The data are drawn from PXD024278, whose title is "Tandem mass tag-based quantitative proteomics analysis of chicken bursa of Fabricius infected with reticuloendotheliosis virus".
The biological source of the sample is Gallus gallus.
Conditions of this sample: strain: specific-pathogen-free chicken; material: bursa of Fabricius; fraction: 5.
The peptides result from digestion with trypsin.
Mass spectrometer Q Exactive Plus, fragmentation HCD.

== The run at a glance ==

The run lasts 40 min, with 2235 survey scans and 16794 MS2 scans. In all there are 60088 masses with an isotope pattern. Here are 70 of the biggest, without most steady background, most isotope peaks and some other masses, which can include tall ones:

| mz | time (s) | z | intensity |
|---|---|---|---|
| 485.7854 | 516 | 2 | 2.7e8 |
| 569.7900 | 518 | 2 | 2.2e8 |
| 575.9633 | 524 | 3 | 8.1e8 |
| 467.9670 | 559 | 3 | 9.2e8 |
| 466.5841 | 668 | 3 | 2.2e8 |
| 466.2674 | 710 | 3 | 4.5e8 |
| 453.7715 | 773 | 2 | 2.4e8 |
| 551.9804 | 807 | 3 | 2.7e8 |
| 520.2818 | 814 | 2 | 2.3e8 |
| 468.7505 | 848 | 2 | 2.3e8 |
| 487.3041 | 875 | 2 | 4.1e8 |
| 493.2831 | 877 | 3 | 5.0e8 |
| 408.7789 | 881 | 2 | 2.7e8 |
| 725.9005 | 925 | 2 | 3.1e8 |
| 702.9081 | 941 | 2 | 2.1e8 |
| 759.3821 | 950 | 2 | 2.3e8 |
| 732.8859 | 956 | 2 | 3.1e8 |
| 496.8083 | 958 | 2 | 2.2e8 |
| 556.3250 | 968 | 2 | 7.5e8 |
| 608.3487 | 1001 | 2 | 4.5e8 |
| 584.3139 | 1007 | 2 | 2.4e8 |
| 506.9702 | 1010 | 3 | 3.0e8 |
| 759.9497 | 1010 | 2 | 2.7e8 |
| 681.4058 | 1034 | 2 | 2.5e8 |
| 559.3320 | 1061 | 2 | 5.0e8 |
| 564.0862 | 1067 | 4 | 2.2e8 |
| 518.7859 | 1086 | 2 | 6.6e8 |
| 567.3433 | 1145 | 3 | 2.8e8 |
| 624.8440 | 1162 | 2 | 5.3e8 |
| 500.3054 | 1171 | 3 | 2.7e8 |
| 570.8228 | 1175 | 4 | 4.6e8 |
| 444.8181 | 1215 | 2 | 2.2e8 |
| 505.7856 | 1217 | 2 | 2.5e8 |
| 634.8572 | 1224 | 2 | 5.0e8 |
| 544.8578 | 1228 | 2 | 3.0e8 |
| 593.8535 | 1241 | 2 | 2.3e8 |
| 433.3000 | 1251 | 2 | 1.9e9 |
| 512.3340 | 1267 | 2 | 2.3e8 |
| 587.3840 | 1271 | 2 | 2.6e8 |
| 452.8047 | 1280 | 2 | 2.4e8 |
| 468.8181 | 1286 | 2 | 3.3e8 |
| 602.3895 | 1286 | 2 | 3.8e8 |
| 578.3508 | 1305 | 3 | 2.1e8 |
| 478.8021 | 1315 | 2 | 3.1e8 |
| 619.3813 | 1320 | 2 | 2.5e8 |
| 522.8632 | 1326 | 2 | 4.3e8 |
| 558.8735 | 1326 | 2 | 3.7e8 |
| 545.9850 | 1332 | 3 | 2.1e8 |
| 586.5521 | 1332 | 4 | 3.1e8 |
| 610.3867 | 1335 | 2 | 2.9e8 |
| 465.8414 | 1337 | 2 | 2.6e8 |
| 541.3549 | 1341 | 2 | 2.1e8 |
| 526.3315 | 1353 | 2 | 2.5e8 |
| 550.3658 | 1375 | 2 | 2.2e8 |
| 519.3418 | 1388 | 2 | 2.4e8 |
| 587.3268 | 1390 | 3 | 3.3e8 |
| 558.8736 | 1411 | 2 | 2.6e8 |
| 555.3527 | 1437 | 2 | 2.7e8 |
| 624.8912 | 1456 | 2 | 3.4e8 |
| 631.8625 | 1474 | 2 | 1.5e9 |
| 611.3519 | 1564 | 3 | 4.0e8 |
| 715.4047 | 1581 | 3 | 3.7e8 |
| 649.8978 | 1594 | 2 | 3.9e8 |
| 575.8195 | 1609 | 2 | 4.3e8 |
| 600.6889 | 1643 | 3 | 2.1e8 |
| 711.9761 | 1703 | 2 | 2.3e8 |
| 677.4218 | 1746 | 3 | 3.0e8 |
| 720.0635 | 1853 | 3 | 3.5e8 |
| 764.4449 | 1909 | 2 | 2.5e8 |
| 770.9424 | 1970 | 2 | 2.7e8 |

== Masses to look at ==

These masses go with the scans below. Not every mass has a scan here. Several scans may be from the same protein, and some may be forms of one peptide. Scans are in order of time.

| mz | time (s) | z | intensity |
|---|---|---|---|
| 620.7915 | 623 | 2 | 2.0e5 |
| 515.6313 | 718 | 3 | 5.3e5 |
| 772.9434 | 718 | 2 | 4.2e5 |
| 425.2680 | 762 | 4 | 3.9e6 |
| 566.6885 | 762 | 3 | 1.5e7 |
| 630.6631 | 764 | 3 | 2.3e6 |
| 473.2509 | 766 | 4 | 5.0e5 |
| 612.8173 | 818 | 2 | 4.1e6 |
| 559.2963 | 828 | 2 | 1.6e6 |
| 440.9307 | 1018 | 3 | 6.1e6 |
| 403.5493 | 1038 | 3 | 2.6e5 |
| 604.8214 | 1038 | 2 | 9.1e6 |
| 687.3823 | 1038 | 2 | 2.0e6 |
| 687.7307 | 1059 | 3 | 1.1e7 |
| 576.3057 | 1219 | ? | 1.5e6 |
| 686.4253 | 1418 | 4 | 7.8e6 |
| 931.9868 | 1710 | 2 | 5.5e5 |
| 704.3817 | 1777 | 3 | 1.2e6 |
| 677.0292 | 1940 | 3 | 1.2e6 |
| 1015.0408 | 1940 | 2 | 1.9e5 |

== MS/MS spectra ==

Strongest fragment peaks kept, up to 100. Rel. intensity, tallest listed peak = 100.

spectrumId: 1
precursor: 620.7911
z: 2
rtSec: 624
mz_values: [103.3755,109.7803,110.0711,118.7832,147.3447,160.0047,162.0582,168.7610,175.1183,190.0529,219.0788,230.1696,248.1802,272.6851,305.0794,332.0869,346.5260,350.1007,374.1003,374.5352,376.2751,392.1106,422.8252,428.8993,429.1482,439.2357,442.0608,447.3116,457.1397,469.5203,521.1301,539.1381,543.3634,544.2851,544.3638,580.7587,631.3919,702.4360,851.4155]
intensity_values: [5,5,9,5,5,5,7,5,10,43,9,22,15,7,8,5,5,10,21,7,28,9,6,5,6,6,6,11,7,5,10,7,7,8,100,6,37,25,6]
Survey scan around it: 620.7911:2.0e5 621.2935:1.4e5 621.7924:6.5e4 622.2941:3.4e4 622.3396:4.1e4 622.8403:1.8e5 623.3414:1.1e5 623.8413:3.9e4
What it could be:
  [Acetyl]-M[Oxidation]DSM[Oxidation]ASPAK[TMT6plex], 0.99
Protein: Importin subunit alpha (KPNA6, F7B5S0)
Interpreted peaks: y(1) +K[TMT6plex] at 376.2751; y(2) +A at 447.3116; y(3) +P at 544.3638; y(4) +S at 631.3919; y(5) +A at 702.4360; b(1) +[Acetyl]-M[Oxidation] at 190.0529; b(2) +D at 305.0794; b(3) +S at 392.1106; b(3)-18 at 374.1003; b(4)-18 at 521.1301; a(1) at 162.0582; internal-M[Oxidation]A at 219.0788; internal-DSM[Oxidation] at 350.1007; whole tag at 230.1696

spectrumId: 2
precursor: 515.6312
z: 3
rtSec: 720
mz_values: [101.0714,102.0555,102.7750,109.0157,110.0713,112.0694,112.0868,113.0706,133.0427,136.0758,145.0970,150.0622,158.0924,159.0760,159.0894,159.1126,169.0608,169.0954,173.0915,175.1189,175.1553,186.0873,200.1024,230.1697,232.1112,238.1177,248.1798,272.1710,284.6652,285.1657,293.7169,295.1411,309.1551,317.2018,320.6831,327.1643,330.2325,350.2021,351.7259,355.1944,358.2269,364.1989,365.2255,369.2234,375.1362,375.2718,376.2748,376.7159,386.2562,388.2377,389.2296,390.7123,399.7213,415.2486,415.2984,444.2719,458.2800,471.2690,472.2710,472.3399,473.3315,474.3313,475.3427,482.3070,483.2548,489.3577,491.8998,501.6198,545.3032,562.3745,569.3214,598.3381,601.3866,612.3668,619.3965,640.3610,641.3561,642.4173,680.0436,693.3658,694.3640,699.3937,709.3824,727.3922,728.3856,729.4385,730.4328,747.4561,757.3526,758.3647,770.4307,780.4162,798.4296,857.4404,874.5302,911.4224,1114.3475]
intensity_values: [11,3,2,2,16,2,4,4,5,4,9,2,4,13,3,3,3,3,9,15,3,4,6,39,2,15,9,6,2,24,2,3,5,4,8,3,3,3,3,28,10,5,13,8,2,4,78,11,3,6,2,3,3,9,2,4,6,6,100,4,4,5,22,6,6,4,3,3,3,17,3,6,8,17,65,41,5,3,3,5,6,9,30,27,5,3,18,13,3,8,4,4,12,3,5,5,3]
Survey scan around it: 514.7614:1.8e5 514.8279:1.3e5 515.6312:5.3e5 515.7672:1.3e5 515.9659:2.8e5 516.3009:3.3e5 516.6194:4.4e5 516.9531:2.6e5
What it could be:
  [TMT6plex]-GAGGPASAQGSVK[TMT6plex], 0.99
Protein: Mediator of RNA polymerase II transcription subunit 13 (MED13, A0A8V1AC60)
Interpreted peaks: y(1) +K[TMT6plex] at 376.2748; y(2) +V at 475.3427; y(3) +S at 562.3745; y(4) +G at 619.3965; y(5) +Q at 747.4561; b(2) +[TMT6plex]-GA at 358.2269; b(3) +G at 415.2486; b(4) +G at 472.2710; b(5) +P at 569.3214; b(6) +A at 640.3610; b(7) +S at 727.3922; b(8) +A at 798.4296; y(4)-18 at 601.3866; y(5)-18 at 729.4385; y(5)-17 at 730.4328; y(5)-18(2+) at 365.2255; b(7)-18 at 709.3824; b(8)-18 at 780.4162; a(2) at 330.2325; a(6) at 612.3668; a(7) at 699.3937; a(8) at 770.4307; internal-QG-28 at 158.0924; internal-AS at 159.0760; internal-PA at 169.0954; internal-QG at 186.0873; internal-AQ at 200.1024; internal-PASA at 327.1643; immonium Q at 101.0714; whole tag at 230.1697

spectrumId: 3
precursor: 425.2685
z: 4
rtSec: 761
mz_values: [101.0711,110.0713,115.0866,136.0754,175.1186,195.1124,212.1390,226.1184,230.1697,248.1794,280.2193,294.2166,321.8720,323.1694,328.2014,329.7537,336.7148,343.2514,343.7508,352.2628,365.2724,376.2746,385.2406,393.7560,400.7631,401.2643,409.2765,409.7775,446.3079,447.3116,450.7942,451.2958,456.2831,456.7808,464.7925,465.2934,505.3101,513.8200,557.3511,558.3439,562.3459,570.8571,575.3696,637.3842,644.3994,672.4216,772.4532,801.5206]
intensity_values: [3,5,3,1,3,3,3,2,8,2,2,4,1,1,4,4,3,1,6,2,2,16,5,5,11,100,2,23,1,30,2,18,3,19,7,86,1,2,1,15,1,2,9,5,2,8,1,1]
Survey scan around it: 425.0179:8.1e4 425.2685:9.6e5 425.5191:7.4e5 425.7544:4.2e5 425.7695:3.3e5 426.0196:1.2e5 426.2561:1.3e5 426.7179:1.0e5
What it could be:
  [TMT6plex]-K[TMT6plex]VDQPPQAK[TMT6plex], 0.99
Protein: Heat shock 70 kDa protein 4 (HSPA4, A0A1D5PPF8)
Interpreted peaks: y(1) +K[TMT6plex] at 376.2746; y(2) +A at 447.3116; y(3) +Q at 575.3696; y(4) +P at 672.4216; y(4)(2+) at 336.7148; y(5)(2+) +P at 385.2406; b(1)(2+) +[TMT6plex]-K[TMT6plex] at 294.2166; b(2)(2+) +V at 343.7508; b(3) +D at 801.5206; b(3)(2+) at 401.2643; b(4)(2+) +Q at 465.2934; b(5)(2+) +P at 513.8200; b(6)(2+) +P at 562.3459; y(3)-17 at 558.3439; y(4)-17(2+) at 328.2014; b(4)-18(2+) at 456.2831; b(4)-17(2+) at 456.7808; b(5)-17(2+) at 505.3101; internal-PP at 195.1124; internal-QP at 226.1184; internal-QPP at 323.1694; immonium Q at 101.0711; whole tag at 230.1697

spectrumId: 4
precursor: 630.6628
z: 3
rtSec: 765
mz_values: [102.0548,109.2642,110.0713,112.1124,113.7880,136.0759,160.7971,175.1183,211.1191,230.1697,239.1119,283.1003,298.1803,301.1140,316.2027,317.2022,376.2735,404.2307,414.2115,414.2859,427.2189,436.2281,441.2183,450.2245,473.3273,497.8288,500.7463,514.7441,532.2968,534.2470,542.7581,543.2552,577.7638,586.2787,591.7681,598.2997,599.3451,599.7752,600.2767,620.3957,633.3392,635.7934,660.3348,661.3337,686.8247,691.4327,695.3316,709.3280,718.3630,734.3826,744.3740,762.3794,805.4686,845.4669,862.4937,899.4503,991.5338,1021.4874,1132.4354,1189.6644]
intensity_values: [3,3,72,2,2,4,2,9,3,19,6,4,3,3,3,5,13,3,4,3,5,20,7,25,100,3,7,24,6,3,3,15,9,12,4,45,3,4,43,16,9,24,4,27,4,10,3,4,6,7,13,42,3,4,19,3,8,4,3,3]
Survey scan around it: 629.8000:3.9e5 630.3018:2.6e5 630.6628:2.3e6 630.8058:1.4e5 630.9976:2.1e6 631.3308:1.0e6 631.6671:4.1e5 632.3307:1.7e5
What it could be:
  [TMT6plex]-SSQETHEGNAFPK[TMT6plex], 0.99
Protein: Fibulin-2 (FBLN2, A0A8V1A9U7)
Interpreted peaks: y(1) +K[TMT6plex] at 376.2735; y(2) +P at 473.3273; y(3) +F at 620.3957; y(4) +A at 691.4327; y(5) +N at 805.4686; y(6) +G at 862.4937; y(7) +E at 991.5338; b(1) +[TMT6plex]-S at 317.2022; b(2) +S at 404.2307; b(3) +Q at 532.2968; b(4) +E at 661.3337; b(5) +T at 762.3794; b(6) +H at 899.4503; b(6)(2+) at 450.2245; b(7)(2+) +E at 514.7441; b(8)(2+) +G at 543.2552; b(9)(2+) +N at 600.2767; b(10)(2+) +A at 635.7934; b(11)(2+) +F at 709.3280; y(6)-17 at 845.4669; b(5)-18 at 744.3740; b(6)-18(2+) at 441.2183; b(8)-18(2+) at 534.2470; b(9)-17(2+) at 591.7681; a(4) at 633.3392; a(5) at 734.3826; internal-TH-28 at 211.1191; internal-TH at 239.1119; internal-EGN-18 at 283.1003; internal-EGN at 301.1140; immonium E at 102.0548; immonium H at 110.0713; whole tag at 230.1697

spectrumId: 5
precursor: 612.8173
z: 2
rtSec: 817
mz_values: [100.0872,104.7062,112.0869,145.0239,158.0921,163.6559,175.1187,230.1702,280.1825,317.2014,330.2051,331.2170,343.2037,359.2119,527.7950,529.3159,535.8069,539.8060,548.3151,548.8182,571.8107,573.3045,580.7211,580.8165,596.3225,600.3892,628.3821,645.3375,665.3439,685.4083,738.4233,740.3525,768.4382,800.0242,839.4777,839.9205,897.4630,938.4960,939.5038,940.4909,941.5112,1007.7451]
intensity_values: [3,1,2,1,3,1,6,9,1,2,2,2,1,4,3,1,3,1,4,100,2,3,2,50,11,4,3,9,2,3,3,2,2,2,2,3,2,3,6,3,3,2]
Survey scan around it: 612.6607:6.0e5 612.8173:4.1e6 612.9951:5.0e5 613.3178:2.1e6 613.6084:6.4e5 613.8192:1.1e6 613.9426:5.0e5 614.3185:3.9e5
What it could be:
  [TMT6plex]-ELGVGM[Oxidation]AM[Oxidation]R, 0.90
Protein: Fatty acid binding protein 5 (FABP5, A0A1D5PPQ2)
Interpreted peaks: y(1) +R at 175.1187; b(1) +[TMT6plex]-E at 359.2119; b(3) +LG at 529.3159; b(4) +V at 628.3821; b(5) +G at 685.4083; y(1)-17 at 158.0921; b(6)-64 at 768.4382; b(7)-64 at 839.4777; a(1) at 331.2170; a(4) at 600.3892; parent-64(2+) at 580.8165; immonium R-17 at 112.0869; whole tag at 230.1702

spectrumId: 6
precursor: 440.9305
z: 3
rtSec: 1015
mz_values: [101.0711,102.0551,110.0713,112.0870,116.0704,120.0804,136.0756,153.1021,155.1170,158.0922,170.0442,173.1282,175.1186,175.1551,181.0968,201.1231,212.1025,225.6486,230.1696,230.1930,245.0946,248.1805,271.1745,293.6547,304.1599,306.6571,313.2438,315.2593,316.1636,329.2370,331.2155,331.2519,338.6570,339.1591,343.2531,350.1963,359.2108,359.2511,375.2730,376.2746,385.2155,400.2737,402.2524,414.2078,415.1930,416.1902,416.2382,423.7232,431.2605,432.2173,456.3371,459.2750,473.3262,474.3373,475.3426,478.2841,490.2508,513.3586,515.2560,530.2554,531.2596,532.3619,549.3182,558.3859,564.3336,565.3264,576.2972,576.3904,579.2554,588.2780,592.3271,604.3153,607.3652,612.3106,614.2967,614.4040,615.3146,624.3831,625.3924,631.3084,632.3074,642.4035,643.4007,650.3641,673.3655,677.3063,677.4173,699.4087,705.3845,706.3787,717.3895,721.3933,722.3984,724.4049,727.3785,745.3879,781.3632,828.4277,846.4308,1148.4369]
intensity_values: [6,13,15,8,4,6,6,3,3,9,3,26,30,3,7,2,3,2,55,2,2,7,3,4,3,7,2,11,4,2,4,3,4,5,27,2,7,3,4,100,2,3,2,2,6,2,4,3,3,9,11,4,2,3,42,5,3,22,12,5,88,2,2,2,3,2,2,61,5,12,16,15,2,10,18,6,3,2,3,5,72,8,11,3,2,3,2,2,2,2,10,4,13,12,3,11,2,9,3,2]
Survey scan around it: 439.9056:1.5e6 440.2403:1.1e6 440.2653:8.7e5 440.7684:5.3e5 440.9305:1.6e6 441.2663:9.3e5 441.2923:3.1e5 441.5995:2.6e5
What it could be:
  [TMT6plex]-EGDTITVK[TMT6plex], 0.99
Protein: Fatty acid binding protein 5 (FABP5, A0A1D5PPQ2)
Interpreted peaks: y(1) +K[TMT6plex] at 376.2746; y(2) +V at 475.3426; y(3) +T at 576.3904; b(1) +[TMT6plex]-E at 359.2108; b(3) +GD at 531.2596; b(4) +T at 632.3074; b(5) +I at 745.3879; b(6) +T at 846.4308; y(1)-17 at 359.2511; b(4)-18 at 614.2967; b(5)-18 at 727.3785; b(6)-18 at 828.4277; a(1) at 331.2155; a(4) at 604.3153; internal-TV-28 at 173.1282; internal-TV at 201.1231; immonium E at 102.0551; whole tag at 230.1696

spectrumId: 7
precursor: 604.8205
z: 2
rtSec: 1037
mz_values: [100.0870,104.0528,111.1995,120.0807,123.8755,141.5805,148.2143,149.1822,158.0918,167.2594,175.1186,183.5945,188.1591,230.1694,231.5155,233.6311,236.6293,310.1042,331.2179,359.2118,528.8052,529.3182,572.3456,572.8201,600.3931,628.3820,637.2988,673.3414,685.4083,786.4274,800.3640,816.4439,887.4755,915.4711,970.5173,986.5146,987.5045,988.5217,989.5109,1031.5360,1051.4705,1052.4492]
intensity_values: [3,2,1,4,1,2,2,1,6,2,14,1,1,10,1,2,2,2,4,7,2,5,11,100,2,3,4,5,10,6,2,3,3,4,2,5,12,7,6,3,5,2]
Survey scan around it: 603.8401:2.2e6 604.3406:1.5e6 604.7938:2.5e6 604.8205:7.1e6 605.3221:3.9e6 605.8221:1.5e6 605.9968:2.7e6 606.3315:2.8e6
Relative to scan 5, this peptide measures about 15.99 Da lighter. Shared peaks include scan 5's b(1), b(3), b(4), b(5) and y(1).
What it could be:
  [TMT6plex]-ELGVGMAM[Oxidation]R, 0.95
Protein: Fatty acid binding protein 5 (FABP5, A0A1D5PPQ2)
Interpreted peaks: y(1) +R at 175.1186; b(1) +[TMT6plex]-E at 359.2118; b(3) +LG at 529.3182; b(4) +V at 628.3820; b(5) +G at 685.4083; b(6) +M at 816.4439; b(7) +A at 887.4755; y(1)-17 at 158.0918; y(7)-64 at 673.3414; y(8)-64 at 786.4274; b(8)-64 at 970.5173; a(1) at 331.2179; a(4) at 600.3931; parent-64(2+) at 572.8201; immonium M at 104.0528; whole tag at 230.1694

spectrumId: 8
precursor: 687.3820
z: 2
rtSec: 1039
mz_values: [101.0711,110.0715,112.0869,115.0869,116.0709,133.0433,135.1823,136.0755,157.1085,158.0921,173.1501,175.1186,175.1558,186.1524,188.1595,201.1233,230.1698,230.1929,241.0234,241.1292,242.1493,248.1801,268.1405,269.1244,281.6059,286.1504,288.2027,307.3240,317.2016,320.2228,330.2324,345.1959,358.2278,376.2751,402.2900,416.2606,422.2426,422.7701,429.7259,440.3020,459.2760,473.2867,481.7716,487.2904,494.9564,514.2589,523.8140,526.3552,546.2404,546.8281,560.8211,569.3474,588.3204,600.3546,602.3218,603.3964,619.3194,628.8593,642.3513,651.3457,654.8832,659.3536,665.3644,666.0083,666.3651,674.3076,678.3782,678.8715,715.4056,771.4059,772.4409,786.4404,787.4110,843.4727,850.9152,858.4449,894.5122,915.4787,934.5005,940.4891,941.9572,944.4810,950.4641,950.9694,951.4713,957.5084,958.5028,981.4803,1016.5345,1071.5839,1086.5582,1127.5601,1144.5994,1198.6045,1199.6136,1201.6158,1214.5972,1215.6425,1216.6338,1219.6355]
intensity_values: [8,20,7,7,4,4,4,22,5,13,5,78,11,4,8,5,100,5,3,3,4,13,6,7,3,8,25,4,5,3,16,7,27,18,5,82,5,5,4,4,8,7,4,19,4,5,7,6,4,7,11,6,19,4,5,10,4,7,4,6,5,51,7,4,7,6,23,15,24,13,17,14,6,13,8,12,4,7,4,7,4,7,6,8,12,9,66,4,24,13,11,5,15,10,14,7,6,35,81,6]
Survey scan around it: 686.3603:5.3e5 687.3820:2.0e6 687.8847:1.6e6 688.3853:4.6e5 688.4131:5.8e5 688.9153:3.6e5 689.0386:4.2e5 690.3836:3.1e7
What it could be:
  [TMT6plex]-QTEALADLQR, 0.99
Protein: Poly [ADP-ribose] polymerase (A0A8V0ZF08)
Interpreted peaks: y(1) +R at 175.1186; y(3) +LQ at 416.2606; y(5) +AD at 602.3218; y(6) +L at 715.4056; y(7) +A at 786.4404; y(8) +E at 915.4787; y(9) +T at 1016.5345; b(1) +[TMT6plex]-Q at 358.2278; b(2) +T at 459.2760; b(3) +E at 588.3204; b(4) +A at 659.3536; b(5) +L at 772.4409; b(6) +A at 843.4727; b(7) +D at 958.5028; b(8) +L at 1071.5839; y(1)-18 at 157.1085; y(1)-17 at 158.0921; y(2)-17 at 286.1504; y(4)-17 at 514.2589; b(7)-18 at 940.4891; a(1) at 330.2324; parent-18(2+) at 678.3782; parent-17(2+) at 678.8715; internal-LQ at 242.1493; immonium Q at 101.0711; immonium R-17 at 112.0869; whole tag at 230.1698

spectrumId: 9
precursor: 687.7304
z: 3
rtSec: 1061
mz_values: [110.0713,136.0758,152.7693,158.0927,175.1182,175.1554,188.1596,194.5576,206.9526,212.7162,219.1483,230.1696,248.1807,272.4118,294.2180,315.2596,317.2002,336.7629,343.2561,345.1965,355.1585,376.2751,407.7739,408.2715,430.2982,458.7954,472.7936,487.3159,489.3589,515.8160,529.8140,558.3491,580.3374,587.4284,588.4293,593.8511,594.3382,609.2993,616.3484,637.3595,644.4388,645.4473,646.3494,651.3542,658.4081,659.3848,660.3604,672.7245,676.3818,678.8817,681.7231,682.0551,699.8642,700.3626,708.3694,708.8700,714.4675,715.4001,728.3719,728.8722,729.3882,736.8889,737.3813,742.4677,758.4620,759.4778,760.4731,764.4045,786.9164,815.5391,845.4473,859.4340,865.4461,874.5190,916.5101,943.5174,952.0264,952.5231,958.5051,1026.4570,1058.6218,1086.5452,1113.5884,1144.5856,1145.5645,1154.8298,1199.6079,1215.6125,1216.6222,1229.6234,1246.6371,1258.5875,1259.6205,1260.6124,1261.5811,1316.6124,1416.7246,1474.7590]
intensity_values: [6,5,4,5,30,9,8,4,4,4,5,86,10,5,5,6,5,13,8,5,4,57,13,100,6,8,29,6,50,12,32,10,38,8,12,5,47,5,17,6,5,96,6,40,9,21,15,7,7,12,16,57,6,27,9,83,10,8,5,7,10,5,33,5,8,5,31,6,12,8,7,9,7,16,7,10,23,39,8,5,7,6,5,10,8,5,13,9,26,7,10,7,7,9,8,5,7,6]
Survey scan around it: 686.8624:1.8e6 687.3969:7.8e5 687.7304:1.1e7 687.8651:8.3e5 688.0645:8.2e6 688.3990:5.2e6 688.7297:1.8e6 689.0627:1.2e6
What it could be: none found

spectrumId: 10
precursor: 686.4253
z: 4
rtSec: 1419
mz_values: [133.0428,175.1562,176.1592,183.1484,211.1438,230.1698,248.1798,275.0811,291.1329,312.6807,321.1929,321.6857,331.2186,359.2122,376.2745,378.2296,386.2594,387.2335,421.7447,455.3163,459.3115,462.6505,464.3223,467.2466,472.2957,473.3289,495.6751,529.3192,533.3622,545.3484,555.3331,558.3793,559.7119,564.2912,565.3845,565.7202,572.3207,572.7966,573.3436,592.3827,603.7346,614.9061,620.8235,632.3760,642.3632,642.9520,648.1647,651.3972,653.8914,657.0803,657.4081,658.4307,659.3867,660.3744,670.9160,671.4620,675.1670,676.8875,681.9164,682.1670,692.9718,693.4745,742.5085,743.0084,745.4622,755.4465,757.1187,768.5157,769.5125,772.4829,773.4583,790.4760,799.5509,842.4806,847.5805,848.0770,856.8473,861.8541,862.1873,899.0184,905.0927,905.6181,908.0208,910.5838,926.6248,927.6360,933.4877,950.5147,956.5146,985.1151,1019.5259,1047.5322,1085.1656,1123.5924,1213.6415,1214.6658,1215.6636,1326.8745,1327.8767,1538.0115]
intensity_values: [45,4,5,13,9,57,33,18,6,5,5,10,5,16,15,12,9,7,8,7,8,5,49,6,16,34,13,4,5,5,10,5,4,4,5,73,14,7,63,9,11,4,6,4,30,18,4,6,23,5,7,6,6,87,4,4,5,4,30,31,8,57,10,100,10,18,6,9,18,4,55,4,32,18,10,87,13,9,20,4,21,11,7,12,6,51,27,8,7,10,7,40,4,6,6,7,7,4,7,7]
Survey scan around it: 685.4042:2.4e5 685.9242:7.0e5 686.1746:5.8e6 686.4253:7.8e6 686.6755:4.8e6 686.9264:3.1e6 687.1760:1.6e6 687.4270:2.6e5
What it could be:
  [TMT6plex]-ELTSIC[Carbamidomethyl]NPIVTK[TMT6plex]PK[TMT6plex]PK[TMT6plex] via the M+1 peak, 0.99
Protein: Heat shock 70 kDa protein 4 (HSPA4, A0A1D5PPF8)
Interpreted peaks: y(1) +K[TMT6plex] at 376.2745; y(2) +P at 473.3289; y(4) +PK[TMT6plex] at 927.6360; y(4)(2+) at 464.3223; y(5)(2+) +K[TMT6plex] at 642.9520; y(6)(2+) +T at 693.4745; y(6)(3+) at 462.6505; y(7)(2+) +V at 743.0084; y(7)(3+) at 495.6751; y(8)(2+) +I at 799.5509; y(9)(2+) +P at 848.0770; y(9)(3+) at 565.7202; y(10)(2+) +N at 905.0927; y(10)(3+) at 603.7346; y(11)(2+) +C[Carbamidomethyl] at 985.1151; y(11)(3+) at 657.0803; y(13)(2+) +SI at 1085.1656; b(1) +[TMT6plex]-E at 359.2122; b(2) +L at 472.2957; b(3) +T at 573.3436; b(4) +S at 660.3744; b(5) +I at 773.4583; b(6) +C[Carbamidomethyl] at 933.4877; b(7) +N at 1047.5322; b(12)(2+) at 908.0208; b(14)(3+) +PK[TMT6plex] at 757.1187; y(2)-18 at 455.3163; b(3)-18 at 555.3331; b(4)-18 at 642.3632; b(5)-18 at 755.4465; b(12)-18(2+) at 899.0184; a(1) at 331.2186; a(3) at 545.3484; a(4) at 632.3760; a(5) at 745.4622; parent-17(4+) at 681.9164; internal-PI-28 at 183.1484; internal-PI at 211.1438; internal-C[Carbamidomethyl]N at 275.0811; internal-TK[TMT6plex] at 459.3115; internal-VTK[TMT6plex] at 558.3793; internal-IVTK[TMT6plex] at 671.4620; internal-PIVTK[TMT6plex] at 768.5157; immonium C(cam) at 133.0428; whole tag at 230.1698; parent-17(4+) iso1 at 682.1670; internal-PIVTK[TMT6plex] iso1 at 769.5125

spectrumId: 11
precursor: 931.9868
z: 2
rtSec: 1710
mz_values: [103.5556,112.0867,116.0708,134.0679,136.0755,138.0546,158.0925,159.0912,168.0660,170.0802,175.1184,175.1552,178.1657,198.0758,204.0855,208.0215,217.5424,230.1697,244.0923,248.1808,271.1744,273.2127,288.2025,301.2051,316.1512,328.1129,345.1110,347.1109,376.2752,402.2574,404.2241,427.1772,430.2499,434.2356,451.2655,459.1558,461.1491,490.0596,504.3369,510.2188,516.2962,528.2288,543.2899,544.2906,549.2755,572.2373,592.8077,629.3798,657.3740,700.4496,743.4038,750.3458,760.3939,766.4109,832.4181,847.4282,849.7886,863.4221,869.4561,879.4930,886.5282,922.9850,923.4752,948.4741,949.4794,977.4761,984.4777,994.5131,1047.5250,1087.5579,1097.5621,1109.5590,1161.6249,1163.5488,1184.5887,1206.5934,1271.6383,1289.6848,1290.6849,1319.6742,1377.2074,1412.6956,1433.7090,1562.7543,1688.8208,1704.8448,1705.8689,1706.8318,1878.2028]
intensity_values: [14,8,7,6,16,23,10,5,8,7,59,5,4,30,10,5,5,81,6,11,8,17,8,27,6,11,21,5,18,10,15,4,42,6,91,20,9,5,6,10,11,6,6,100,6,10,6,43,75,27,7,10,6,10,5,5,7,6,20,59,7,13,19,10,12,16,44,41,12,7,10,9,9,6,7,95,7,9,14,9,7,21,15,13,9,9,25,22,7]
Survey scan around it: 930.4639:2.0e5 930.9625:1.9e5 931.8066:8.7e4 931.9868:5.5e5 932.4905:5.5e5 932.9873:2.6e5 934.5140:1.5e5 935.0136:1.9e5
What it could be:
  [TMT6plex]-AENIPDDISIDYLR, 0.99
Protein: Poly [ADP-ribose] polymerase (A0A8V0ZF08)
Interpreted peaks: y(1) +R at 175.1184; y(2) +L at 288.2025; y(3) +Y at 451.2655; y(6) +SID at 766.4109; y(7) +I at 879.4930; y(8) +D at 994.5131; y(9) +D at 1109.5590; y(10) +P at 1206.5934; y(11) +I at 1319.6742; y(12) +N at 1433.7090; y(13) +E at 1562.7543; b(1) +[TMT6plex]-A at 301.2051; b(2) +E at 430.2499; b(3) +N at 544.2906; b(4) +I at 657.3740; b(6) +PD at 869.4561; b(7) +D at 984.4777; b(8) +I at 1097.5621; b(9) +S at 1184.5887; b(11) +ID at 1412.6956; y(1)-17 at 158.0925; y(2)-17 at 271.1744; y(3)-17 at 434.2356; y(8)-17 at 977.4761; a(1) at 273.2127; a(2) at 402.2574; a(3) at 516.2962; a(4) at 629.3798; parent-18(2+) at 922.9850; parent-17(2+) at 923.4752; internal-EN at 244.0923; internal-DIS at 316.1512; internal-PDD at 328.1129; internal-PDDIS at 528.2288; immonium R-17 at 112.0867; immonium Y at 136.0755; whole tag at 230.1697

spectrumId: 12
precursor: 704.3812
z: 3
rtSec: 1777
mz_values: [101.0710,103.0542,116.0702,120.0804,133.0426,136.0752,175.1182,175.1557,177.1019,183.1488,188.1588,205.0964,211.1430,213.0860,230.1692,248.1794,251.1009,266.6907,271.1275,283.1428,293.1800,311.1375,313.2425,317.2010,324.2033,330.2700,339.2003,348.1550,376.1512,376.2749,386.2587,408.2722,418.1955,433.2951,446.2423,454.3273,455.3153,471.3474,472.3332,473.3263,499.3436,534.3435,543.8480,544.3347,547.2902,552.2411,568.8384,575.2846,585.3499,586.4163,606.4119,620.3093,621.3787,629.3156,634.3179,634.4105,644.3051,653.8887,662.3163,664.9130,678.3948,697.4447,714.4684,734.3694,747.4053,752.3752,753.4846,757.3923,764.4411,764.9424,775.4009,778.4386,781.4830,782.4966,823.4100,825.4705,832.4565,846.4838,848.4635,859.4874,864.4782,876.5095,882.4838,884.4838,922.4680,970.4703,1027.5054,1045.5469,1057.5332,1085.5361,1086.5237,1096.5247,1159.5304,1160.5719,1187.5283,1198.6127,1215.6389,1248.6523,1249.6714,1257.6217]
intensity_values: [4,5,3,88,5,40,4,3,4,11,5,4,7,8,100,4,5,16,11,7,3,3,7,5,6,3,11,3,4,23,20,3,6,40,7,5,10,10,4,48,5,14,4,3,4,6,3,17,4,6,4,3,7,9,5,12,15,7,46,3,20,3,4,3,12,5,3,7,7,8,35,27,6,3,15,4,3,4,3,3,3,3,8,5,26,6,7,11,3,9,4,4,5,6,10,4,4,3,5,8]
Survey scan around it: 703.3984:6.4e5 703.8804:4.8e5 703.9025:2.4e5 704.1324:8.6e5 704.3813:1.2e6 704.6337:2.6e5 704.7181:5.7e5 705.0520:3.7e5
What it could be:
  [TMT6plex]-SNFSSAFGC[Carbamidomethyl]PIQIPK[TMT6plex], 0.99
Protein: Interferon-induced GTP-binding protein Mx (MX, Q90597)
Interpreted peaks: y(1) +K[TMT6plex] at 376.2749; y(2) +P at 473.3263; y(3) +I at 586.4163; y(4) +Q at 714.4684; b(1) +[TMT6plex]-S at 317.2010; b(5) at 752.3752; b(6) +A at 823.4100; b(7) +F at 970.4703; b(8) +G at 1027.5054; b(9) +C[Carbamidomethyl] at 1187.5283; y(2)-18 at 455.3153; y(4)-17 at 697.4447; b(5)-18 at 734.3694; a(9) at 1159.5304; internal-PIQ at 339.2003; immonium Q at 101.0710; immonium F at 120.0804; immonium C(cam) at 133.0426; whole tag at 230.1692

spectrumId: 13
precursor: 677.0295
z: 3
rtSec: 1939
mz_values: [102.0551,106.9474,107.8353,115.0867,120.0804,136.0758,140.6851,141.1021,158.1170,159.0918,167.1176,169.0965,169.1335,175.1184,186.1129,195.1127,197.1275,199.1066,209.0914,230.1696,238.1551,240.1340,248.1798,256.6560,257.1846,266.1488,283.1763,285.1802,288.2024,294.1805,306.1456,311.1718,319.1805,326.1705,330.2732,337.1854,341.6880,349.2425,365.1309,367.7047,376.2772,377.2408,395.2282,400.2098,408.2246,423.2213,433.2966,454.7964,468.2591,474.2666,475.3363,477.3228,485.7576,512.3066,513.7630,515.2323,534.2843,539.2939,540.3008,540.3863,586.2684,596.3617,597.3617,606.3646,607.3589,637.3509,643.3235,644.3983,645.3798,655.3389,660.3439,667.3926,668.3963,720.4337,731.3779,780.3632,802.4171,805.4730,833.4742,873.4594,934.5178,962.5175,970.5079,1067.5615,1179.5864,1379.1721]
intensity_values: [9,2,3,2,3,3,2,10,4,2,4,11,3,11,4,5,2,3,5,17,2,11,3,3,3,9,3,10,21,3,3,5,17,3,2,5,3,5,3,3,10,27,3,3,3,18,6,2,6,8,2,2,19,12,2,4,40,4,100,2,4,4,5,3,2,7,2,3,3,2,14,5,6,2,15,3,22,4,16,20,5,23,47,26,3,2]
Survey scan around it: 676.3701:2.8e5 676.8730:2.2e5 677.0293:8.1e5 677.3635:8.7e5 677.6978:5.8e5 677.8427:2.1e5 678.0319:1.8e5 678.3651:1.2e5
What it could be:
  [TMT6plex]-FYPPVEPPAAAWGEIR, 0.99
Protein: Polypeptide N-acetylgalactosaminyltransferase (GALNT10, A0A8V0YXF6)
Interpreted peaks: y(1) +R at 175.1184; y(2) +I at 288.2024; y(4) +GE at 474.2666; y(5) +W at 660.3439; y(6) +A at 731.3779; y(7) +A at 802.4171; y(8) +A at 873.4594; y(9) +P at 970.5079; y(9)(2+) at 485.7576; y(10) +P at 1067.5615; y(10)(2+) at 534.2843; b(1) +[TMT6plex]-F at 377.2408; b(2) +Y at 540.3008; b(3) +P at 637.3509; b(5) +PV at 833.4742; b(6) +E at 962.5175; y(5)-17 at 643.3235; y(11)-17 at 1179.5864; a(1) at 349.2425; a(2) at 512.3066; a(6) at 934.5178; internal-PA-28 at 141.1021; internal-PP-28 at 167.1176; internal-PA at 169.0965; internal-PV-28 at 169.1335; internal-PP at 195.1127; internal-PV at 197.1275; internal-PAA at 240.1340; internal-PPA at 266.1488; internal-PPV at 294.1805; internal-PAAA at 311.1718; internal-PVE at 326.1705; internal-PPAA at 337.1854; internal-PPAAA at 408.2246; internal-PPVE at 423.2213; immonium E at 102.0551; immonium F at 120.0804; immonium Y at 136.0758; immonium W at 159.0918; whole tag at 230.1696

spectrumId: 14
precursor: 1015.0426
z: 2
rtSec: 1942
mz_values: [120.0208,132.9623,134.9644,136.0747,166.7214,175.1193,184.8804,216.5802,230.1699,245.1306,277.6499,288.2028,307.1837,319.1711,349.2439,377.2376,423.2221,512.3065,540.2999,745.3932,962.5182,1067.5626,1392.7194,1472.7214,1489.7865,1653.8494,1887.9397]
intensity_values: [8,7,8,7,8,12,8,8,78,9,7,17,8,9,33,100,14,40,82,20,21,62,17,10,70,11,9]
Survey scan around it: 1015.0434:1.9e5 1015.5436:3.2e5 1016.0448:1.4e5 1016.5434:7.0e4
The same neutral mass as scan 13, in a different charge state and at about the same time. The peaks in common include scan 13's b(1), b(2), b(6), y(1), y(2) and y(10).
What it could be:
  [TMT6plex]-FYPPVEPPAAAWGEIR, 0.90
Protein: Polypeptide N-acetylgalactosaminyltransferase (GALNT10, A0A8V0YXF6)
Interpreted peaks: y(1) +R at 175.1193; y(2) +I at 288.2028; y(10) at 1067.5626; y(13) +PVE at 1392.7194; y(14) +P at 1489.7865; y(14)(2+) at 745.3932; b(1) +[TMT6plex]-F at 377.2376; b(2) +Y at 540.2999; b(6) at 962.5182; a(1) at 349.2439; a(2) at 512.3065; internal-PPVE at 423.2221; immonium Y at 136.0747; whole tag at 230.1699

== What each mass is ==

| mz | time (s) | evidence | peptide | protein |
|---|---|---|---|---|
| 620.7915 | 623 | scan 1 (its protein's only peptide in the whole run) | [Acetyl]-M[Oxidation]DSM[Oxidation]ASPAK[TMT6plex] | KPNA6 (rests on one peptide) |
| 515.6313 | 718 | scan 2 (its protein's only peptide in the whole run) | [TMT6plex]-GAGGPASAQGSVK[TMT6plex] | MED13 (rests on one peptide) |
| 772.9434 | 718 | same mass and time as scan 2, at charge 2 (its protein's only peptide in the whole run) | [TMT6plex]-GAGGPASAQGSVK[TMT6plex] | MED13 (rests on one peptide) |
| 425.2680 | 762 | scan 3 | [TMT6plex]-K[TMT6plex]VDQPPQAK[TMT6plex] | HSPA4 |
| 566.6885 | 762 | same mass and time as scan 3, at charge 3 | [TMT6plex]-K[TMT6plex]VDQPPQAK[TMT6plex] | HSPA4 |
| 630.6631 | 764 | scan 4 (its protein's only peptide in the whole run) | [TMT6plex]-SSQETHEGNAFPK[TMT6plex] | FBLN2 (rests on one peptide) |
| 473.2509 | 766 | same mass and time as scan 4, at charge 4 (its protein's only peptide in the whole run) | [TMT6plex]-SSQETHEGNAFPK[TMT6plex] | FBLN2 (rests on one peptide) |
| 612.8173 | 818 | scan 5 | [TMT6plex]-ELGVGM[Oxidation]AM[Oxidation]R | FABP5 |
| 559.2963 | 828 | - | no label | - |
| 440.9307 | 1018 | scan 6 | [TMT6plex]-EGDTITVK[TMT6plex] | FABP5 |
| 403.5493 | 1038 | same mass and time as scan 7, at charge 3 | [TMT6plex]-ELGVGMAM[Oxidation]R | FABP5 |
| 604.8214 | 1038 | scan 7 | [TMT6plex]-ELGVGMAM[Oxidation]R | FABP5 |
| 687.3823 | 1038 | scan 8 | [TMT6plex]-QTEALADLQR | Poly [ADP-ribose] polymerase (A0A8V0ZF08) |
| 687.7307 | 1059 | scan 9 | no label | - |
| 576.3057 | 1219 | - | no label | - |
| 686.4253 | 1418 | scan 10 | [TMT6plex]-ELTSIC[Carbamidomethyl]NPIVTK[TMT6plex]PK[TMT6plex]PK[TMT6plex] via the M+1 peak | HSPA4 |
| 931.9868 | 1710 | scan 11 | [TMT6plex]-AENIPDDISIDYLR | Poly [ADP-ribose] polymerase (A0A8V0ZF08) |
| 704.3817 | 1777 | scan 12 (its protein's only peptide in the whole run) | [TMT6plex]-SNFSSAFGC[Carbamidomethyl]PIQIPK[TMT6plex] | MX (rests on one peptide) |
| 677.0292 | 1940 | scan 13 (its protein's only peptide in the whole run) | [TMT6plex]-FYPPVEPPAAAWGEIR | GALNT10 (rests on one peptide) |
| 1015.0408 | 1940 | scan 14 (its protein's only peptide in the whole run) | [TMT6plex]-FYPPVEPPAAAWGEIR | GALNT10 (rests on one peptide) |

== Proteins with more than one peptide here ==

- Scans 3 and 10: 2 peptides of Heat shock 70 kDa protein 4 (HSPA4, A0A1D5PPF8). These scans cover residues 560-568 and 774-789 of its 840 residues.
- Scans 5, 6 and 7: 2 peptides of Fatty acid binding protein 5 (FABP5, A0A1D5PPQ2). These scans cover residues 181-189 and 204-211 of its 291 residues.
- Scans 8 and 11: 2 peptides of Poly [ADP-ribose] polymerase (A0A8V0ZF08). These scans cover residues 236-249 and 1486-1495 of its 1823 residues.